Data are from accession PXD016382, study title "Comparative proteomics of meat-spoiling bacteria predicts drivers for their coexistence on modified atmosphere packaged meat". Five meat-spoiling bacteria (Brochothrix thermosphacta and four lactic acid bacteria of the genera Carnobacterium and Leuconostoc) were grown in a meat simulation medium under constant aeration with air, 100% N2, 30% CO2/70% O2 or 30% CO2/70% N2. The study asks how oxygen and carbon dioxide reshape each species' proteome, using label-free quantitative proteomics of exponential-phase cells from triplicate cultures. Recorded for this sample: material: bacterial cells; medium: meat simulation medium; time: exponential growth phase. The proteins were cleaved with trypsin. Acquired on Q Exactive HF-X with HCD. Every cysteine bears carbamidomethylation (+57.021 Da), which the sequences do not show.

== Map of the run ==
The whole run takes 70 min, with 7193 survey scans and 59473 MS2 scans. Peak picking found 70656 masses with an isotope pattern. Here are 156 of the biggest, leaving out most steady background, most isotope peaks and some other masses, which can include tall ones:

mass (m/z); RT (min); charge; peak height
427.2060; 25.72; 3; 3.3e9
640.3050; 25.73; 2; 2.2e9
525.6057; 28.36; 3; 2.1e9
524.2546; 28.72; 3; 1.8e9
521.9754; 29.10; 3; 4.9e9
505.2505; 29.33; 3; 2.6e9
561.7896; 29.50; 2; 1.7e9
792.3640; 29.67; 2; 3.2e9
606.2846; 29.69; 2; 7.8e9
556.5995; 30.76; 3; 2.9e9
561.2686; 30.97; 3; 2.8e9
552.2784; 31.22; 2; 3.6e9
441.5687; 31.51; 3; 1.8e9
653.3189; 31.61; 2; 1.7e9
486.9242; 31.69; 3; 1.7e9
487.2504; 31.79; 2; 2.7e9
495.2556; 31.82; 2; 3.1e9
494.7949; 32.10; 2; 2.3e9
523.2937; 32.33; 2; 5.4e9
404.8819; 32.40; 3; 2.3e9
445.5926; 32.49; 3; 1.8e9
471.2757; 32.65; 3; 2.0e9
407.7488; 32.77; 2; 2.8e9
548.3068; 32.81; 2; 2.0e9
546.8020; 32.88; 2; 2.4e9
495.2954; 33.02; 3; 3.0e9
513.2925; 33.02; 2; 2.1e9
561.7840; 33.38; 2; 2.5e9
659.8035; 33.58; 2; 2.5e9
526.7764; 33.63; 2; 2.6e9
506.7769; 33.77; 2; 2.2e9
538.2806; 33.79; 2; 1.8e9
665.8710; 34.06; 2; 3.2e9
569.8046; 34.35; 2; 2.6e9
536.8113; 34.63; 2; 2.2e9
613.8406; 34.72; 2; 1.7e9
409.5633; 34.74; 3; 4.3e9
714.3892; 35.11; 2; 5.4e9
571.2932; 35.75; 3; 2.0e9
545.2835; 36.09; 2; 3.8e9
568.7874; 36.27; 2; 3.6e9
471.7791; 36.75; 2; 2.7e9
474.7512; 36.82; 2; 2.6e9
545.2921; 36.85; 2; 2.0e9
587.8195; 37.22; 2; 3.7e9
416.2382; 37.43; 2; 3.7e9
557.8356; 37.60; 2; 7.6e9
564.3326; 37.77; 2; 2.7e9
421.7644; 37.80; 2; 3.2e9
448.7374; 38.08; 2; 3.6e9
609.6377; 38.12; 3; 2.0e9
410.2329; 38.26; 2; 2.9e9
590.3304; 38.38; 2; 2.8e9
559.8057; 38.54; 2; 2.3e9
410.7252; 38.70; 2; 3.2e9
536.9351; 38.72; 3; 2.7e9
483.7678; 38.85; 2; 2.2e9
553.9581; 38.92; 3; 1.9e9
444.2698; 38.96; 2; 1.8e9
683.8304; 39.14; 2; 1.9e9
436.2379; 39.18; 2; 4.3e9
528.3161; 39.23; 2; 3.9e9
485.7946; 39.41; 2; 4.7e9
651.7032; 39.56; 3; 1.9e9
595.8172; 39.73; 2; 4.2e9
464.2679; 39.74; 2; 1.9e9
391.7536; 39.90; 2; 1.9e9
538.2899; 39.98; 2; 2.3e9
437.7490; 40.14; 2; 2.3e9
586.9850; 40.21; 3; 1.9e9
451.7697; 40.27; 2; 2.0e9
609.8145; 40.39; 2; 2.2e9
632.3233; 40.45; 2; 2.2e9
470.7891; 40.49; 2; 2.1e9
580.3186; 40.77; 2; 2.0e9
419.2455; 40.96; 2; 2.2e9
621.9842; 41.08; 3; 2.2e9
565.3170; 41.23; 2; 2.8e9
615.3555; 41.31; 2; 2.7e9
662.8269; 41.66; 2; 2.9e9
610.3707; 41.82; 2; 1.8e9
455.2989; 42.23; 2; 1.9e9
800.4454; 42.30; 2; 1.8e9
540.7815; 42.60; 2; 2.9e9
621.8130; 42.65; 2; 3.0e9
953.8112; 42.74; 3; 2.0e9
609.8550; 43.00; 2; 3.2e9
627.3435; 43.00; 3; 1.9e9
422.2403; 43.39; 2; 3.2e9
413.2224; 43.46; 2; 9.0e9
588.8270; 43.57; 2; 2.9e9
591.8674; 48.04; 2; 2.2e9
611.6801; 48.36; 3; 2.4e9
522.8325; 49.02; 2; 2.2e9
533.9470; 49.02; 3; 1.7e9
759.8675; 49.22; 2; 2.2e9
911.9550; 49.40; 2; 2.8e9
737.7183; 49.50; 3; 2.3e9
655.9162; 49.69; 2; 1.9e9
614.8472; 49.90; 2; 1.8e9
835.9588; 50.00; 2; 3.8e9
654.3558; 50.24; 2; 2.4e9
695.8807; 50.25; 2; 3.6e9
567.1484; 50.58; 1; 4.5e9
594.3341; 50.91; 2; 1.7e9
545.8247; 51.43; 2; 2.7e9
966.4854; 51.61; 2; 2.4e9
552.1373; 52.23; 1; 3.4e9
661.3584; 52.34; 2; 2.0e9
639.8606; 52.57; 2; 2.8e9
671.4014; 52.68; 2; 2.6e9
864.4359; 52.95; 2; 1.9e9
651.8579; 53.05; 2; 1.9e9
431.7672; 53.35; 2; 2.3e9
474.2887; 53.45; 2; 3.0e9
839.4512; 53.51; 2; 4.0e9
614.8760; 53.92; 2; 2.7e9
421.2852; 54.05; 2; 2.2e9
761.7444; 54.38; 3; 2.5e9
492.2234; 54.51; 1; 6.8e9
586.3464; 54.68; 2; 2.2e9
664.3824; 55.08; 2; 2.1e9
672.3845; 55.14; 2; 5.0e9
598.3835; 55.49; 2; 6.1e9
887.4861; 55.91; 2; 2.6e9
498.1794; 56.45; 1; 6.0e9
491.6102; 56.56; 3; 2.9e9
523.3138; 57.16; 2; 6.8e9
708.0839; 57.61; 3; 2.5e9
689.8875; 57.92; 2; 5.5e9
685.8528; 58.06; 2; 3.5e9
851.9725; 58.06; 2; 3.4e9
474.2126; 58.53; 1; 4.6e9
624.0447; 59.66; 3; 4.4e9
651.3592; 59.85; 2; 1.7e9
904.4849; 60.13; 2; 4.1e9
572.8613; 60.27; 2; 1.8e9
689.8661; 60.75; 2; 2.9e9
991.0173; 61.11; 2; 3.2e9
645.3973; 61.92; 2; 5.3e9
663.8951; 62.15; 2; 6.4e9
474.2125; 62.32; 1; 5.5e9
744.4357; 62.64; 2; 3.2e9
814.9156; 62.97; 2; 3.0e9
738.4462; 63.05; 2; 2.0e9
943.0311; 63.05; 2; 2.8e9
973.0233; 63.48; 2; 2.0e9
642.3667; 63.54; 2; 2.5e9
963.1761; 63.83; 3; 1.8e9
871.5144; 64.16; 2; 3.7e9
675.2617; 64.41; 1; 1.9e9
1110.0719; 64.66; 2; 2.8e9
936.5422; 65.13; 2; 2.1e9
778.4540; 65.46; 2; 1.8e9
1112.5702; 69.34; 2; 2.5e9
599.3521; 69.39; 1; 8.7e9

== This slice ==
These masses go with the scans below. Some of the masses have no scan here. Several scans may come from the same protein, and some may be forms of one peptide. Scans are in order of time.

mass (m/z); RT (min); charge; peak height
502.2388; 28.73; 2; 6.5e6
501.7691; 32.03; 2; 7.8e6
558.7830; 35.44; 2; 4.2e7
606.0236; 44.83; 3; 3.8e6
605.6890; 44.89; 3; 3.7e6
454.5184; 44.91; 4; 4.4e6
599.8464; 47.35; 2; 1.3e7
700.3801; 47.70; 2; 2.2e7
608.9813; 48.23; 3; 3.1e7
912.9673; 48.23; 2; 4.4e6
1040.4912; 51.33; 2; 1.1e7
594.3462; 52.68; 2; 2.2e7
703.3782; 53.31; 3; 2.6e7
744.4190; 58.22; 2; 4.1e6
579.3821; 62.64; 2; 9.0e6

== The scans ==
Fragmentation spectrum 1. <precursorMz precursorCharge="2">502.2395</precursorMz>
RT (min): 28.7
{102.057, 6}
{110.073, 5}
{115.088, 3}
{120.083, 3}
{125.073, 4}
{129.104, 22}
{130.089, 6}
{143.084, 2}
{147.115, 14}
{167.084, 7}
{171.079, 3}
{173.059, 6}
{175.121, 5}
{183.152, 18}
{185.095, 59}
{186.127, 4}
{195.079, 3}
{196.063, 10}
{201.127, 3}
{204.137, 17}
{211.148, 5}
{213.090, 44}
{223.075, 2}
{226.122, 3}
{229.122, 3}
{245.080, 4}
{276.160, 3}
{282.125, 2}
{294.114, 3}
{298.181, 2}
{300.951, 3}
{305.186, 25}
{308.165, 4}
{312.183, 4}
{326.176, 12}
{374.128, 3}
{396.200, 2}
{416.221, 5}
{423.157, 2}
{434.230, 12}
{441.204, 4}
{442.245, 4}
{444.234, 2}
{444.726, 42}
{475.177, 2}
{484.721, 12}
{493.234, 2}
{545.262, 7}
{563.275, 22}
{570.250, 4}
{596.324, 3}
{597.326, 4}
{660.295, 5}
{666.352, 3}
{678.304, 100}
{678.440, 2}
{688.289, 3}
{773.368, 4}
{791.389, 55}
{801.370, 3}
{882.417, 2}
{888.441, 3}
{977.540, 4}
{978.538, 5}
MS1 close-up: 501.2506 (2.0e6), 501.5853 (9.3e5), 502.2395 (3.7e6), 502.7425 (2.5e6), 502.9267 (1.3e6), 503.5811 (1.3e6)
First choice: DPIDEETGK
Confidence: 0.99
From: PTS trehalose transporter subunit IIBC (CKN69_02425, A0A2R8A4Q4)
Assigned peaks: 102.06 imm(E), 129.10 y1-H2O, 130.09 y1-NH3, 147.12 y1, 183.15 internal PI-CO, 185.10 a2, 186.13 y2-H2O, 195.08 b2-H2O, 201.13 internal ID-CO, 204.14 y2, 211.15 internal PI, 213.09 b2, 229.12 internal ID, 245.08 internal DE, 298.18 a3, 305.19 y3, 308.17 b3-H2O, 326.18 b3, 396.20 y7++, 416.22 y4-H2O, 434.23 y4, 441.20 b4, 444.73 y8++, 475.18 internal DEET, 493.23 prec-H2O++, 545.26 y5-H2O, 563.28 y5, 570.25 b5, 660.30 y6-H2O, 678.30 y6, 791.39 y7, 888.44 y8

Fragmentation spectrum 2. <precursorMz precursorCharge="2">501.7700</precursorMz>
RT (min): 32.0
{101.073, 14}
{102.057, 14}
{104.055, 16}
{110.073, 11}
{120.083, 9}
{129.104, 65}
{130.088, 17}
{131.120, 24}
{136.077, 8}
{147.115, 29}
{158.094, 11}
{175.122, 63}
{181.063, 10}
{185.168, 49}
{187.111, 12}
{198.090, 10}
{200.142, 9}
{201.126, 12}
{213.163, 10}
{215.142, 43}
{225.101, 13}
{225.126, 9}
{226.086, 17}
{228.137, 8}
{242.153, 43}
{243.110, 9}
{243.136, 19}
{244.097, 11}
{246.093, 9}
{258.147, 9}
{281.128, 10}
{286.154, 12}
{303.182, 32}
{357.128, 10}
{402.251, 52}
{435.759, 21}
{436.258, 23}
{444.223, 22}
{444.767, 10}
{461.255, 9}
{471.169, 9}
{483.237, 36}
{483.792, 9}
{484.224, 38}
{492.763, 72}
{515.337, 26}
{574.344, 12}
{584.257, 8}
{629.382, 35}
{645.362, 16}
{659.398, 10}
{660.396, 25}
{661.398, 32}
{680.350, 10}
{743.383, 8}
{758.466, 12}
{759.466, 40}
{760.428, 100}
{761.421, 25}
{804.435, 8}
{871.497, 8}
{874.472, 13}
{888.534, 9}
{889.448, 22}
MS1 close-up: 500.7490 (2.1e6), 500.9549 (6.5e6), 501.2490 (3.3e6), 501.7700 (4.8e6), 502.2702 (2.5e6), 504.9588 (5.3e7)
First choice: QNMNIVQR
Confidence: 0.99
From: PTS trehalose transporter subunit IIBC (CKN69_02425, A0A2R8A4Q4)
Assigned peaks: 101.07 a1, 104.06 imm(M), 158.09 y1-NH3, 175.12 y1, 225.10 b2-H2O, 226.09 b2-NH3, 243.11 b2, 286.15 y2-NH3, 303.18 y2, 357.13 b3-NH3, 402.25 y3, 471.17 b4-NH3, 492.76 prec-H2O++, 515.34 y4, 584.26 b5-NH3, 629.38 y5, 760.43 y6, 874.47 y7

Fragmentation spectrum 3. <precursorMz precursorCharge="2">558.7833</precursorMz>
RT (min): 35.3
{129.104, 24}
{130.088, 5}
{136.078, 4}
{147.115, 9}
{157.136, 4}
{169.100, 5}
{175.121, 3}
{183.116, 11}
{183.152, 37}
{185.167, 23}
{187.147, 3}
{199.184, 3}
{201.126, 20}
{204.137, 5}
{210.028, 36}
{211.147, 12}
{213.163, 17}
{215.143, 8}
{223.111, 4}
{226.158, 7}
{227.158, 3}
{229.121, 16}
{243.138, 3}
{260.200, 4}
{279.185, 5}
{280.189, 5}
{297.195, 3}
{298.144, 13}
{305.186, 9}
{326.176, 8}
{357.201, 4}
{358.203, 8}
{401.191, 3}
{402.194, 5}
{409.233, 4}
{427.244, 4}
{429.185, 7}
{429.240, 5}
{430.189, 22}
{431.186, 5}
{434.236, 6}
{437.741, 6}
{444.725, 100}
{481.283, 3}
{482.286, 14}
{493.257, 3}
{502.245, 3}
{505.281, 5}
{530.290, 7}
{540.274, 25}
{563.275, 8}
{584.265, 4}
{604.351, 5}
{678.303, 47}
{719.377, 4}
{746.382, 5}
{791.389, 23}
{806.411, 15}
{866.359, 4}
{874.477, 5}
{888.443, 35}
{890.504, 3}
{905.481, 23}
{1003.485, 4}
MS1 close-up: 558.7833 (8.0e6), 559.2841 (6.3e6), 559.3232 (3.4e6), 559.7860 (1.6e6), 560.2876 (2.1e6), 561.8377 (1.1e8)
Compared with scan 1, this peptide measures about 113.09 Da heavier. Shared peaks include scan 1's y1, y2, y3, y5, y6, y7, y8 and y8++. Moved by the same mass: scan 1's b2 to 326.18 (b3 here).
First choice: LDPIDEETGK
Confidence: 0.99
From: PTS trehalose transporter subunit IIBC (CKN69_02425, A0A2R8A4Q4)
Assigned peaks: 129.10 y1-H2O, 130.09 y1-NH3, 147.12 y1, 201.13 a2, 204.14 y2, 229.12 b2, 305.19 y3, 326.18 b3, 444.73 y8++, 502.25 y9++, 563.28 y5, 584.27 internal PIDEE, 678.30 y6, 791.39 y7, 888.44 y8
Probably mixed in: VIVSDVAGTTR (2+), giving 175.12 y1, 213.16 b2, 505.28 y5, 604.35 y6, 719.38 y7, 806.41 y8, 905.48 y9

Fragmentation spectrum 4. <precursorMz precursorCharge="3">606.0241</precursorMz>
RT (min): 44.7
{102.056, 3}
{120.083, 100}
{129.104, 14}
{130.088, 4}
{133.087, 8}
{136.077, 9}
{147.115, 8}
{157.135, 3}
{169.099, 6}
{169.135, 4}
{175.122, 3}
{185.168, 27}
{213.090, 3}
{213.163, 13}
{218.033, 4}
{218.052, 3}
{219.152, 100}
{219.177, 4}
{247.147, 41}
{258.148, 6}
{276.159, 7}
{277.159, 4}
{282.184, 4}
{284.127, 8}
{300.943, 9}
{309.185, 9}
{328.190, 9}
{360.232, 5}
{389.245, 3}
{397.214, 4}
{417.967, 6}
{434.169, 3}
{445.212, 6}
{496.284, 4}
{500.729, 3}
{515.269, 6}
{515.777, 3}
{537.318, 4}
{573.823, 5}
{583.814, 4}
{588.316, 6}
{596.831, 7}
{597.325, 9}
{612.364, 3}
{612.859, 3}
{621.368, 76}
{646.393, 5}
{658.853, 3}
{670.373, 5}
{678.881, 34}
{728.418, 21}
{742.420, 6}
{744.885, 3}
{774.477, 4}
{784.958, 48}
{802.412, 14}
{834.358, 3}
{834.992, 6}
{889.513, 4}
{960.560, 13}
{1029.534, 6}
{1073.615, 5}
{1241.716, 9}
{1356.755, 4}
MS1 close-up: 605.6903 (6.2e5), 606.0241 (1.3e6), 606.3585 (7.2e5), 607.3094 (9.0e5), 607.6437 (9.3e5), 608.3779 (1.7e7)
First choice: FVLVDPALADKEKIEK selected as M+1
Confidence: 0.99
From: PTS trehalose transporter subunit IIBC (CKN69_02425, A0A2R8A4Q4)
Assigned peaks: 102.06 imm(E), 120.08 imm(F), 129.10 y1-H2O, 130.09 y1-NH3, 147.12 y1, 169.10 internal PA, 185.17 internal VL-CO, 213.09 internal DP, 213.16 internal VL, 219.15 a2, 247.15 b2, 258.15 y2-H2O, 276.16 y2, 282.18 internal PAL, 284.13 internal DPA, 328.19 internal LVD, 360.23 b3, 389.25 y3, 397.21 internal DPAL, 537.32 y9++, 612.36 y11-H2O++, 612.86 y11-NH3++, 621.37 y11++, 646.39 y5, 670.37 y12-NH3++, 678.88 y12++, 728.42 y13++, 742.42 b7, 774.48 y6, 784.96 y14++, 889.51 y7, 960.56 y8, 1073.62 y9, 1241.72 y11, 1356.76 y12

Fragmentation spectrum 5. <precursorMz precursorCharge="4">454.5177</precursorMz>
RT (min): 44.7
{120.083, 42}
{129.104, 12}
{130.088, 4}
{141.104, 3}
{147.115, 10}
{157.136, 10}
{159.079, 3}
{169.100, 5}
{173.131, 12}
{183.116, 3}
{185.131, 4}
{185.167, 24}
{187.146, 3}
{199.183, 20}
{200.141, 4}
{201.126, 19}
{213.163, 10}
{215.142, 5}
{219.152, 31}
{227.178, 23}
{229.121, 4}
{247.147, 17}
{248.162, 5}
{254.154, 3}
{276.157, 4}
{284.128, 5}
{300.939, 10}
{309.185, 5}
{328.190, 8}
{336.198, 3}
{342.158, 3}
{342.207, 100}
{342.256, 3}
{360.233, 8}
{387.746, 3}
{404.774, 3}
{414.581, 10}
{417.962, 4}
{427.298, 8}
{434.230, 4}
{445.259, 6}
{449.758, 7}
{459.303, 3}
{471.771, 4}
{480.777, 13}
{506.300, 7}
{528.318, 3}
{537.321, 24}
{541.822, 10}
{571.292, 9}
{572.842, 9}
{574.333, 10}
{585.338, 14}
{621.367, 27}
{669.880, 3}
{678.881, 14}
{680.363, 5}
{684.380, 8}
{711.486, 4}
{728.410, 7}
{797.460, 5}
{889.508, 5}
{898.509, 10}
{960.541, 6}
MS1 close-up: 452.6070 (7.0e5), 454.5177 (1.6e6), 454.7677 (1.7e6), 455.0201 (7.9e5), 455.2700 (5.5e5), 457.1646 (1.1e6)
First choice: FVLVDPALADKEKIEK
Confidence: 0.99
From: PTS trehalose transporter subunit IIBC (CKN69_02425, A0A2R8A4Q4)
Assigned peaks: 120.08 imm(F), 129.10 y1-H2O, 130.09 y1-NH3, 141.10 internal PA-CO, 147.12 y1, 157.14 internal AL-CO, 169.10 internal PA, 185.13 internal AL, 185.17 internal VL-CO, 213.16 internal VL, 219.15 a2, 247.15 b2, 276.16 y2, 284.13 internal DPA, 328.19 internal LVD, 360.23 b3, 387.75 y6++, 414.58 y11+++, 445.26 y7++, 459.30 b4, 471.77 y8-H2O++, 480.78 y8++, 528.32 y9-H2O++, 537.32 y9++, 572.84 y10++, 574.33 b5, 585.34 b11++, 621.37 y11++, 669.88 y12-H2O++, 678.88 y12++, 728.41 y13++, 889.51 y7, 960.54 y8

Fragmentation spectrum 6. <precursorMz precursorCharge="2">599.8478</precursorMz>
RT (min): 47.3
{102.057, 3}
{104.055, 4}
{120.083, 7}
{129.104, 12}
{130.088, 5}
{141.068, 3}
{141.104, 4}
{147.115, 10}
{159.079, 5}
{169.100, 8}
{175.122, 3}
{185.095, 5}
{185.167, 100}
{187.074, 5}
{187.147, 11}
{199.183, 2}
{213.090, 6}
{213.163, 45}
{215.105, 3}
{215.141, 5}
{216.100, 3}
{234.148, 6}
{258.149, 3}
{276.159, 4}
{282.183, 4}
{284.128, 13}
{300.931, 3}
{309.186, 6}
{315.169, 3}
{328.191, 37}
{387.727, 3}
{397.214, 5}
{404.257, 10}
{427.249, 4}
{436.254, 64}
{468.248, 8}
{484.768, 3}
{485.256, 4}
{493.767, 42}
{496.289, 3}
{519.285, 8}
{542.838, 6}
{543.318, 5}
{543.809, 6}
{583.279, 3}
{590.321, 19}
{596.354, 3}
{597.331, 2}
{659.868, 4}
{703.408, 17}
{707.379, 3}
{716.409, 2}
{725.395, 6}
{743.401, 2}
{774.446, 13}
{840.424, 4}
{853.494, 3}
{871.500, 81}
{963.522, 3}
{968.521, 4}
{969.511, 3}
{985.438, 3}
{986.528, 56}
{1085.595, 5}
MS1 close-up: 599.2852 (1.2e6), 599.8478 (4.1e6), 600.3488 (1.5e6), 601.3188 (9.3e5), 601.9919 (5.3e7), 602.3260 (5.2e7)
First choice: LVDPALADKEK
Confidence: 0.99
From: PTS trehalose transporter subunit IIBC (CKN69_02425, A0A2R8A4Q4)
Assigned peaks: 102.06 imm(E), 129.10 y1-H2O, 130.09 y1-NH3, 141.10 internal PA-CO, 147.12 y1, 159.08 internal AD-CO, 169.10 internal PA, 185.10 internal DP-CO, 185.17 a2, 187.07 internal AD, 213.09 internal DP, 213.16 b2, 215.11 internal VD, 258.15 y2-H2O, 276.16 y2, 282.18 internal PAL, 284.13 internal DPA, 315.17 internal ADK, 328.19 b3, 387.73 y7++, 397.21 internal DPAL, 404.26 y3, 427.25 y8-H2O++, 436.25 y8++, 468.25 internal PALAD, 484.77 y9-H2O++, 485.26 y9-NH3++, 493.77 y9++, 519.29 y4, 590.32 y5, 703.41 y6, 774.45 y7, 853.49 y8-H2O, 871.50 y8, 968.52 y9-H2O, 969.51 y9-NH3, 986.53 y9, 1085.60 y10

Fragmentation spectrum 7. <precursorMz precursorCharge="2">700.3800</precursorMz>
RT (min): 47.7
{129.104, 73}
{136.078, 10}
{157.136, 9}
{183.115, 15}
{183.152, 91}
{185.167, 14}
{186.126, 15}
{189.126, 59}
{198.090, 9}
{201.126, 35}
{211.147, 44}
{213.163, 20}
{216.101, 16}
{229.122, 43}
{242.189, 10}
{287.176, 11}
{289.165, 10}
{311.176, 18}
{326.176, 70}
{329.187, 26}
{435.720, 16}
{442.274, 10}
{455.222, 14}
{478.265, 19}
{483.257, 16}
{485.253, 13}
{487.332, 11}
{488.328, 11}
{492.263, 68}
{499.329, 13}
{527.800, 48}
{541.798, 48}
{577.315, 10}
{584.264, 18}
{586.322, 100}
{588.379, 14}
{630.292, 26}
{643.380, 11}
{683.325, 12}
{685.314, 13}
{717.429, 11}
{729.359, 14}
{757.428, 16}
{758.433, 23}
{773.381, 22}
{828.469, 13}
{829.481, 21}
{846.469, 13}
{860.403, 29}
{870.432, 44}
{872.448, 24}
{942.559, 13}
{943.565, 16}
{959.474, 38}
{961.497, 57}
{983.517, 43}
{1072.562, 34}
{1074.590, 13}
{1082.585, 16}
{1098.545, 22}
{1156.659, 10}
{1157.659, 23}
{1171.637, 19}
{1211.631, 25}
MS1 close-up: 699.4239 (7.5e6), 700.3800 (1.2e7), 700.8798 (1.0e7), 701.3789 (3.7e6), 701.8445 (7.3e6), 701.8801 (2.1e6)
Against scan 3, this peptide measures about 283.19 Da heavier. The peaks in common include that scan's b2 and b3. Shifted by that mass: scan 3's y2 to 487.33 (y5 here), y3 to 588.38 (y6 here), y5 to 846.47 (y8 here), y6 to 961.50 (y9 here), y7 to 1074.59 (y10 here).
First choice: LDPIDEETGKIVA
Confidence: 0.99
From: PTS trehalose transporter subunit IIBC (CKN69_02425, A0A2R8A4Q4)
Assigned peaks: 189.13 y2, 201.13 a2, 229.12 b2, 287.18 internal TGK, 326.18 b3, 455.22 internal PIDE, 487.33 y5, 577.32 y11-H2O++, 584.26 internal PIDEE, 586.32 y11++, 588.38 y6, 685.31 internal PIDEET, 717.43 y7, 846.47 y8, 961.50 y9, 1074.59 y10, 1098.55 b10, 1171.64 y11, 1211.63 b11

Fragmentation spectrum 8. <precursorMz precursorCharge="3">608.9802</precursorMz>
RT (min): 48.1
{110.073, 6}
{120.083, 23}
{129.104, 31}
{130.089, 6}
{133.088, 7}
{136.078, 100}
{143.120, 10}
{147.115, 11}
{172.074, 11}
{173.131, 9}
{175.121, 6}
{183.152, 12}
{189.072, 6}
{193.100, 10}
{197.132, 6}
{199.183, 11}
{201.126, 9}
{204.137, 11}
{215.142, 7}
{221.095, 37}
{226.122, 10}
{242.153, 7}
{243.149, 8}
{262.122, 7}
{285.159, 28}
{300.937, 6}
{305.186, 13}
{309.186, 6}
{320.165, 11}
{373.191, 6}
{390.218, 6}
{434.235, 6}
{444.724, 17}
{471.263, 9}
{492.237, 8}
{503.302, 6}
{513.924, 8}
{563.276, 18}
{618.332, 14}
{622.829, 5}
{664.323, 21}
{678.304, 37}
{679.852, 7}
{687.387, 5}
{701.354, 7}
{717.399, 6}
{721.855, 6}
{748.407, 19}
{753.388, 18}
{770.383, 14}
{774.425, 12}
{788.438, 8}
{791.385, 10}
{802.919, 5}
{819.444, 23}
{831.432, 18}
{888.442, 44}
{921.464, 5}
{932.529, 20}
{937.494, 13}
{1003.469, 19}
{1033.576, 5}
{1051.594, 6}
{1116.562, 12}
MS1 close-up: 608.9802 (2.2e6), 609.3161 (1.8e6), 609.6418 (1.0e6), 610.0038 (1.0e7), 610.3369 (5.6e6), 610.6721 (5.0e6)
Compared with scan 3, this peptide measures about 708.37 Da heavier. Recurring here: scan 3's y1, y2, y3, y5, y6, y7, y8 and y8++. Moved by the same mass: scan 3's b2 to 937.49 (b8 here).
First choice: YGVFNKLDPIDEETGK
Confidence: 0.99
From: PTS trehalose transporter subunit IIBC (CKN69_02425, A0A2R8A4Q4)
Assigned peaks: 120.08 imm(F), 129.10 y1-H2O, 130.09 y1-NH3, 136.08 imm(Y), 147.12 y1, 193.10 a2, 204.14 y2, 221.10 b2, 243.15 internal NK, 262.12 internal FN, 305.19 y3, 320.17 b3, 390.22 internal FNK, 434.24 y4, 444.72 y8++, 471.26 internal NKLD, 503.30 internal FNKL, 563.28 y5, 622.83 y11++, 678.30 y6, 679.85 y12++, 753.39 y13++, 791.39 y7, 802.92 y14++, 831.43 y15++, 888.44 y8, 937.49 b8, 1003.47 y9, 1116.56 y10

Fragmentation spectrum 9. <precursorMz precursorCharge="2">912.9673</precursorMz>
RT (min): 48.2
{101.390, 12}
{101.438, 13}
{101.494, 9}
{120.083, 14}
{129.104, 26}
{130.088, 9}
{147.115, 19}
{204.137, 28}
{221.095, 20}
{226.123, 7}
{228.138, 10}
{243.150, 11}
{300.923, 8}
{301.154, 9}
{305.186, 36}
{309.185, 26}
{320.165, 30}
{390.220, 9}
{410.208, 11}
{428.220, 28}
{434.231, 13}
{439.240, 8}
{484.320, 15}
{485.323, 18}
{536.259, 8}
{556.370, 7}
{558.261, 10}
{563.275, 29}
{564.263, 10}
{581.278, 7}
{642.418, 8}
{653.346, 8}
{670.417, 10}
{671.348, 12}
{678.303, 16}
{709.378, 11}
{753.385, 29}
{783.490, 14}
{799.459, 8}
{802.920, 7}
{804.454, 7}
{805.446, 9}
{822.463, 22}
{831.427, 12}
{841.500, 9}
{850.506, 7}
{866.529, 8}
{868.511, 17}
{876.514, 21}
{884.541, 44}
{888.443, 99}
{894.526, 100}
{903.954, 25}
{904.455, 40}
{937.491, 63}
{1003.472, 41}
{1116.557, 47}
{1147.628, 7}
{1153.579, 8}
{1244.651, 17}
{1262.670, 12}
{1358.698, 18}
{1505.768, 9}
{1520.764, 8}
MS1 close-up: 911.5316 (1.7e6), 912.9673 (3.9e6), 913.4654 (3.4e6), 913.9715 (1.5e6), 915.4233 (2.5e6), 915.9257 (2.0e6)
The same neutral mass as scan 8, at another charge and at about the same time. Recurring here: that scan's y5, y6, y8, y9, y10, y13++, y14++ and y15++.
First choice: YGVFNKLDPIDEETGK
Confidence: 0.99
From: PTS trehalose transporter subunit IIBC (CKN69_02425, A0A2R8A4Q4)
Assigned peaks: 120.08 imm(F), 129.10 y1-H2O, 130.09 y1-NH3, 147.12 y1, 204.14 y2, 221.10 b2, 243.15 internal NK, 305.19 y3, 320.17 b3, 390.22 internal FNK, 434.23 y4, 563.28 y5, 581.28 b5, 678.30 y6, 709.38 b6, 753.39 y13++, 802.92 y14++, 804.45 b7-H2O, 822.46 b7, 831.43 y15++, 888.44 y8, 903.95 prec-H2O++, 904.46 prec-NH3++, 937.49 b8, 1003.47 y9, 1116.56 y10, 1147.63 b10, 1244.65 y11, 1262.67 b11, 1358.70 y12, 1505.77 y13

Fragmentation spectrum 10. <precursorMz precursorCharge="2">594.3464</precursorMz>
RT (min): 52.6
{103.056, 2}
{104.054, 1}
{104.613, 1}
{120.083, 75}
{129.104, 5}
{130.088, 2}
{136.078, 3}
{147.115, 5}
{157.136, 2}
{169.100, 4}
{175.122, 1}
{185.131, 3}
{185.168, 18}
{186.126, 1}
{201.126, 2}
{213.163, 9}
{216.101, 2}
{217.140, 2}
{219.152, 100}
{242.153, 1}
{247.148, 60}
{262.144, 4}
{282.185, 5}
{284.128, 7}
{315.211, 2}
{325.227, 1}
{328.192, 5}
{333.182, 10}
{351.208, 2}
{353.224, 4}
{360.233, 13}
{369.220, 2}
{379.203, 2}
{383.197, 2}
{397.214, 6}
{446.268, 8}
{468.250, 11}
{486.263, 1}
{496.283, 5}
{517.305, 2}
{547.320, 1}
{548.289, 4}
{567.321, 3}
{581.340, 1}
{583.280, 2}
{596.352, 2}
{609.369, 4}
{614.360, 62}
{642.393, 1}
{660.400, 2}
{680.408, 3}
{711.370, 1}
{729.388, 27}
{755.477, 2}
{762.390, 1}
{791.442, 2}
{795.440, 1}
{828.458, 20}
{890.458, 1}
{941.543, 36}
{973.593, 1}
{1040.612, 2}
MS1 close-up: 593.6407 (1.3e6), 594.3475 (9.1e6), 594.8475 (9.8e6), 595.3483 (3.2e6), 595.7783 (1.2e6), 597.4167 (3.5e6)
Compared with scan 5, this peptide measures about 627.36 Da lighter. The peaks in common include that scan's b2, b3 and y1. Shifted by that mass: that scan's y7 to 262.14 (y2 here), y8 to 333.18 (y3 here).
First choice: FVLVDPALADK
Confidence: 0.99
From: PTS trehalose transporter subunit IIBC (CKN69_02425, A0A2R8A4Q4)
Assigned peaks: 120.08 imm(F), 129.10 y1-H2O, 130.09 y1-NH3, 147.12 y1, 157.14 internal AL-CO, 169.10 internal PA, 185.13 internal AL, 185.17 internal VL-CO, 213.16 internal VL, 219.15 a2, 247.15 b2, 262.14 y2, 282.19 internal PAL, 284.13 internal DPA, 328.19 internal LVD, 333.18 y3, 353.22 internal PALA, 360.23 b3, 383.20 internal VDPA, 397.21 internal DPAL, 446.27 y4, 468.25 internal PALAD, 517.31 y5, 596.35 y6-H2O, 614.36 y6, 711.37 y7-H2O, 729.39 y7, 828.46 y8, 941.54 y9, 1040.61 y10

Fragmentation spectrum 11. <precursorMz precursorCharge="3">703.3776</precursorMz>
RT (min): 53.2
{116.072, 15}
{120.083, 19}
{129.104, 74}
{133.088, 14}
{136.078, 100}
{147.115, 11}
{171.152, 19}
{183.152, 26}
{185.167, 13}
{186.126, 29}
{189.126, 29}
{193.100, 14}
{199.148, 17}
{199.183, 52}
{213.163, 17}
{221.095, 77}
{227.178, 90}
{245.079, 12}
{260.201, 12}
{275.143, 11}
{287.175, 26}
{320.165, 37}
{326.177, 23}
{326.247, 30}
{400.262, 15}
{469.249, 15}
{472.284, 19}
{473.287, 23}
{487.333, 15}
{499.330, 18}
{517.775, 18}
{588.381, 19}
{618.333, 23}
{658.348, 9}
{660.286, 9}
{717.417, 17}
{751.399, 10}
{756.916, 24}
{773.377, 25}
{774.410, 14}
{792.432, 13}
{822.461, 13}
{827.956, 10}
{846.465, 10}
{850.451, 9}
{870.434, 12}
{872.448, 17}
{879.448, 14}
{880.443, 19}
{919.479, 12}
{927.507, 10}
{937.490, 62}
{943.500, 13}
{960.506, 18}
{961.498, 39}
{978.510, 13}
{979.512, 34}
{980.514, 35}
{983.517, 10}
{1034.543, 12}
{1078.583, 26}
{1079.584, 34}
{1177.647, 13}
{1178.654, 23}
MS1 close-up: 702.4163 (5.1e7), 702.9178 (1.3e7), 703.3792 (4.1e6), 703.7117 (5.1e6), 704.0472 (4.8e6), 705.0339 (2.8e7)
Against scan 9, the neutral mass is about 283.19 Da heavier. The peaks in common include that scan's b2, b3, b7 and b8. Shifted by that mass: scan 9's y2 to 487.33 (y5 here), y3 to 588.38 (y6 here), y4 to 717.42 (y7 here), y5 to 846.47 (y8 here), y6 to 961.50 (y9 here).
First choice: YGVFNKLDPIDEETGKIVA
Confidence: 0.99
From: PTS trehalose transporter subunit IIBC (CKN69_02425, A0A2R8A4Q4)
Assigned peaks: 120.08 imm(F), 136.08 imm(Y), 189.13 y2, 193.10 a2, 221.10 b2, 287.18 internal TGK, 320.17 b3, 326.18 internal LDP, 400.26 internal TGKI, 469.25 b8++, 487.33 y5, 517.78 b9++, 588.38 y6, 717.42 y7, 822.46 b7, 846.47 y8, 919.48 b8-H2O, 937.49 b8, 960.51 b17++, 961.50 y9, 1034.54 b9

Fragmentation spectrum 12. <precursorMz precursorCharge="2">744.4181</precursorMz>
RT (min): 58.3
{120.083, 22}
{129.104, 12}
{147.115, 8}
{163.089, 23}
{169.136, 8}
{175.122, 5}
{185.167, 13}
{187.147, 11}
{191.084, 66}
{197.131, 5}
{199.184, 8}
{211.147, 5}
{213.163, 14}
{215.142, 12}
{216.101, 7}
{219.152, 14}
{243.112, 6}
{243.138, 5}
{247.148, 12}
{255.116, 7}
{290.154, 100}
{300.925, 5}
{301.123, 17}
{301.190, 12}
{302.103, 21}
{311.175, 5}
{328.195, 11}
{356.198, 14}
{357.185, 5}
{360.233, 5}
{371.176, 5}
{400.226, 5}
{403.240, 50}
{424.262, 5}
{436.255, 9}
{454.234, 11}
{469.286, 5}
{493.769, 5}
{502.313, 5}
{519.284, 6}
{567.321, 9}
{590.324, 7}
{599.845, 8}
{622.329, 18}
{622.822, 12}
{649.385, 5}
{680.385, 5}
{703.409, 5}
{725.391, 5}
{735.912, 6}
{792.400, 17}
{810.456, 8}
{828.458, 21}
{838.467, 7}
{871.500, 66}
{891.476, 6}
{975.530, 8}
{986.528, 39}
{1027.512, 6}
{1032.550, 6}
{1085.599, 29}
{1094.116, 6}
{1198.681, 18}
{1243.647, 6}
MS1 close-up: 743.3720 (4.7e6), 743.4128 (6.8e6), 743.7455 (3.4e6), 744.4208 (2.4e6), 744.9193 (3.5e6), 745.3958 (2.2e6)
Compared with scan 6, the neutral mass is about 289.14 Da heavier. Shared peaks include scan 6's y4, y5, y6, y8, y8++, y9, y9++ and y10. Shifted by that mass: scan 6's b2 to 502.31 (b4 here).
First choice: [+43.0058]-FVLVDPALADKEK
Confidence: 0.85
From: PTS trehalose transporter subunit IIBC (CKN69_02425, A0A2R8A4Q4)
Assigned peaks: 120.08 imm(F), 129.10 y1-H2O, 147.12 y1, 163.09 a1, 185.17 internal VL-CO, 191.08 b1, 213.16 internal VL, 290.15 b2, 403.24 b3, 436.26 y8++, 493.77 y9++, 502.31 b4, 519.28 y4, 590.32 y5, 599.85 y11++, 649.39 y12++, 703.41 y6, 735.91 prec-NH3++, 871.50 y8, 986.53 y9, 1085.60 y10, 1198.68 y11

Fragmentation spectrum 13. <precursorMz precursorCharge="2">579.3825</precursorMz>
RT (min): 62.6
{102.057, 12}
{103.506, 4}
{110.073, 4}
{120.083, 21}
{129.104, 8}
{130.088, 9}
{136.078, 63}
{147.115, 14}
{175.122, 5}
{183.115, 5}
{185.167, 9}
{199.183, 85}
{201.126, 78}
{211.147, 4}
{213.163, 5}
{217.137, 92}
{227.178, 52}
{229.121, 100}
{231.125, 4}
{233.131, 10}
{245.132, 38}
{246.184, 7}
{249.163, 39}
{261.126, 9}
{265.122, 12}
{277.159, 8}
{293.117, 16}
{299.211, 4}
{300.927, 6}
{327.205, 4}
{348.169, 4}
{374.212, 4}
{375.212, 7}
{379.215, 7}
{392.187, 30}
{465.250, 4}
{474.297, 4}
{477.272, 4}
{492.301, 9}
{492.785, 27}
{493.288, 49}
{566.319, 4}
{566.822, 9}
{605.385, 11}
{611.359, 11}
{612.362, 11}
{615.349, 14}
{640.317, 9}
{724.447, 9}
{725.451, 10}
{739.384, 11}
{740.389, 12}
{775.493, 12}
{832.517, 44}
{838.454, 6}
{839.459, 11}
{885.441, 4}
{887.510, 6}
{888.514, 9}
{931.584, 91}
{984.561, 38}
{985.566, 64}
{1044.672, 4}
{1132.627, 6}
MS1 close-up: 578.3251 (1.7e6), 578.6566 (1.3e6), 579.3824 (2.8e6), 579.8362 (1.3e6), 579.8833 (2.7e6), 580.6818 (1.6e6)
First choice: IIVGGLILGFR
Confidence: 0.99
From: PTS trehalose transporter subunit IIBC (CKN69_02425, A0A2R8A4Q4)
Assigned peaks: 120.08 imm(F), 175.12 y1, 199.18 a2, 227.18 b2, 327.21 internal IVGG, 379.22 y3, 492.30 y4, 605.39 y5, 775.49 y7, 832.52 y8, 931.58 y9, 1044.67 y10

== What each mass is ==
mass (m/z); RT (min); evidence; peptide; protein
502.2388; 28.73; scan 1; DPIDEETGK; PTS trehalose transporter subunit IIBC (A0A2R8A4Q4)
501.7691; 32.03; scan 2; QNMNIVQR; PTS trehalose transporter subunit IIBC (A0A2R8A4Q4)
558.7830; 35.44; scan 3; LDPIDEETGK; PTS trehalose transporter subunit IIBC (A0A2R8A4Q4)
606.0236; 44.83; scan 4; FVLVDPALADKEKIEK selected as M+1; PTS trehalose transporter subunit IIBC (A0A2R8A4Q4)
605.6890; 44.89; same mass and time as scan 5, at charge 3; FVLVDPALADKEKIEK; PTS trehalose transporter subunit IIBC (A0A2R8A4Q4)
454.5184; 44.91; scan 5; FVLVDPALADKEKIEK; PTS trehalose transporter subunit IIBC (A0A2R8A4Q4)
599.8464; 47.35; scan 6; LVDPALADKEK; PTS trehalose transporter subunit IIBC (A0A2R8A4Q4)
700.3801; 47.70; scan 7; LDPIDEETGKIVA; PTS trehalose transporter subunit IIBC (A0A2R8A4Q4)
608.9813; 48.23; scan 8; YGVFNKLDPIDEETGK; PTS trehalose transporter subunit IIBC (A0A2R8A4Q4)
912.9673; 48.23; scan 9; YGVFNKLDPIDEETGK; PTS trehalose transporter subunit IIBC (A0A2R8A4Q4)
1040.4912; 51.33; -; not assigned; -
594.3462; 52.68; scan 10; FVLVDPALADK; PTS trehalose transporter subunit IIBC (A0A2R8A4Q4)
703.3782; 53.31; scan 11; YGVFNKLDPIDEETGKIVA; PTS trehalose transporter subunit IIBC (A0A2R8A4Q4)
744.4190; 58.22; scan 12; [+43.0058]-FVLVDPALADKEK; PTS trehalose transporter subunit IIBC (A0A2R8A4Q4)
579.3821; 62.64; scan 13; IIVGGLILGFR; PTS trehalose transporter subunit IIBC (A0A2R8A4Q4)

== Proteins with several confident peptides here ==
- Scans 1, 2, 3, 4, 5, 6, 7, 8, 9, 10, 11, 12 and 13: 11 peptides of PTS trehalose transporter subunit IIBC (CKN69_02425, A0A2R8A4Q4). These scans cover residues 33-48, 97-104, 120-130 and 467-485 of its 485 residues.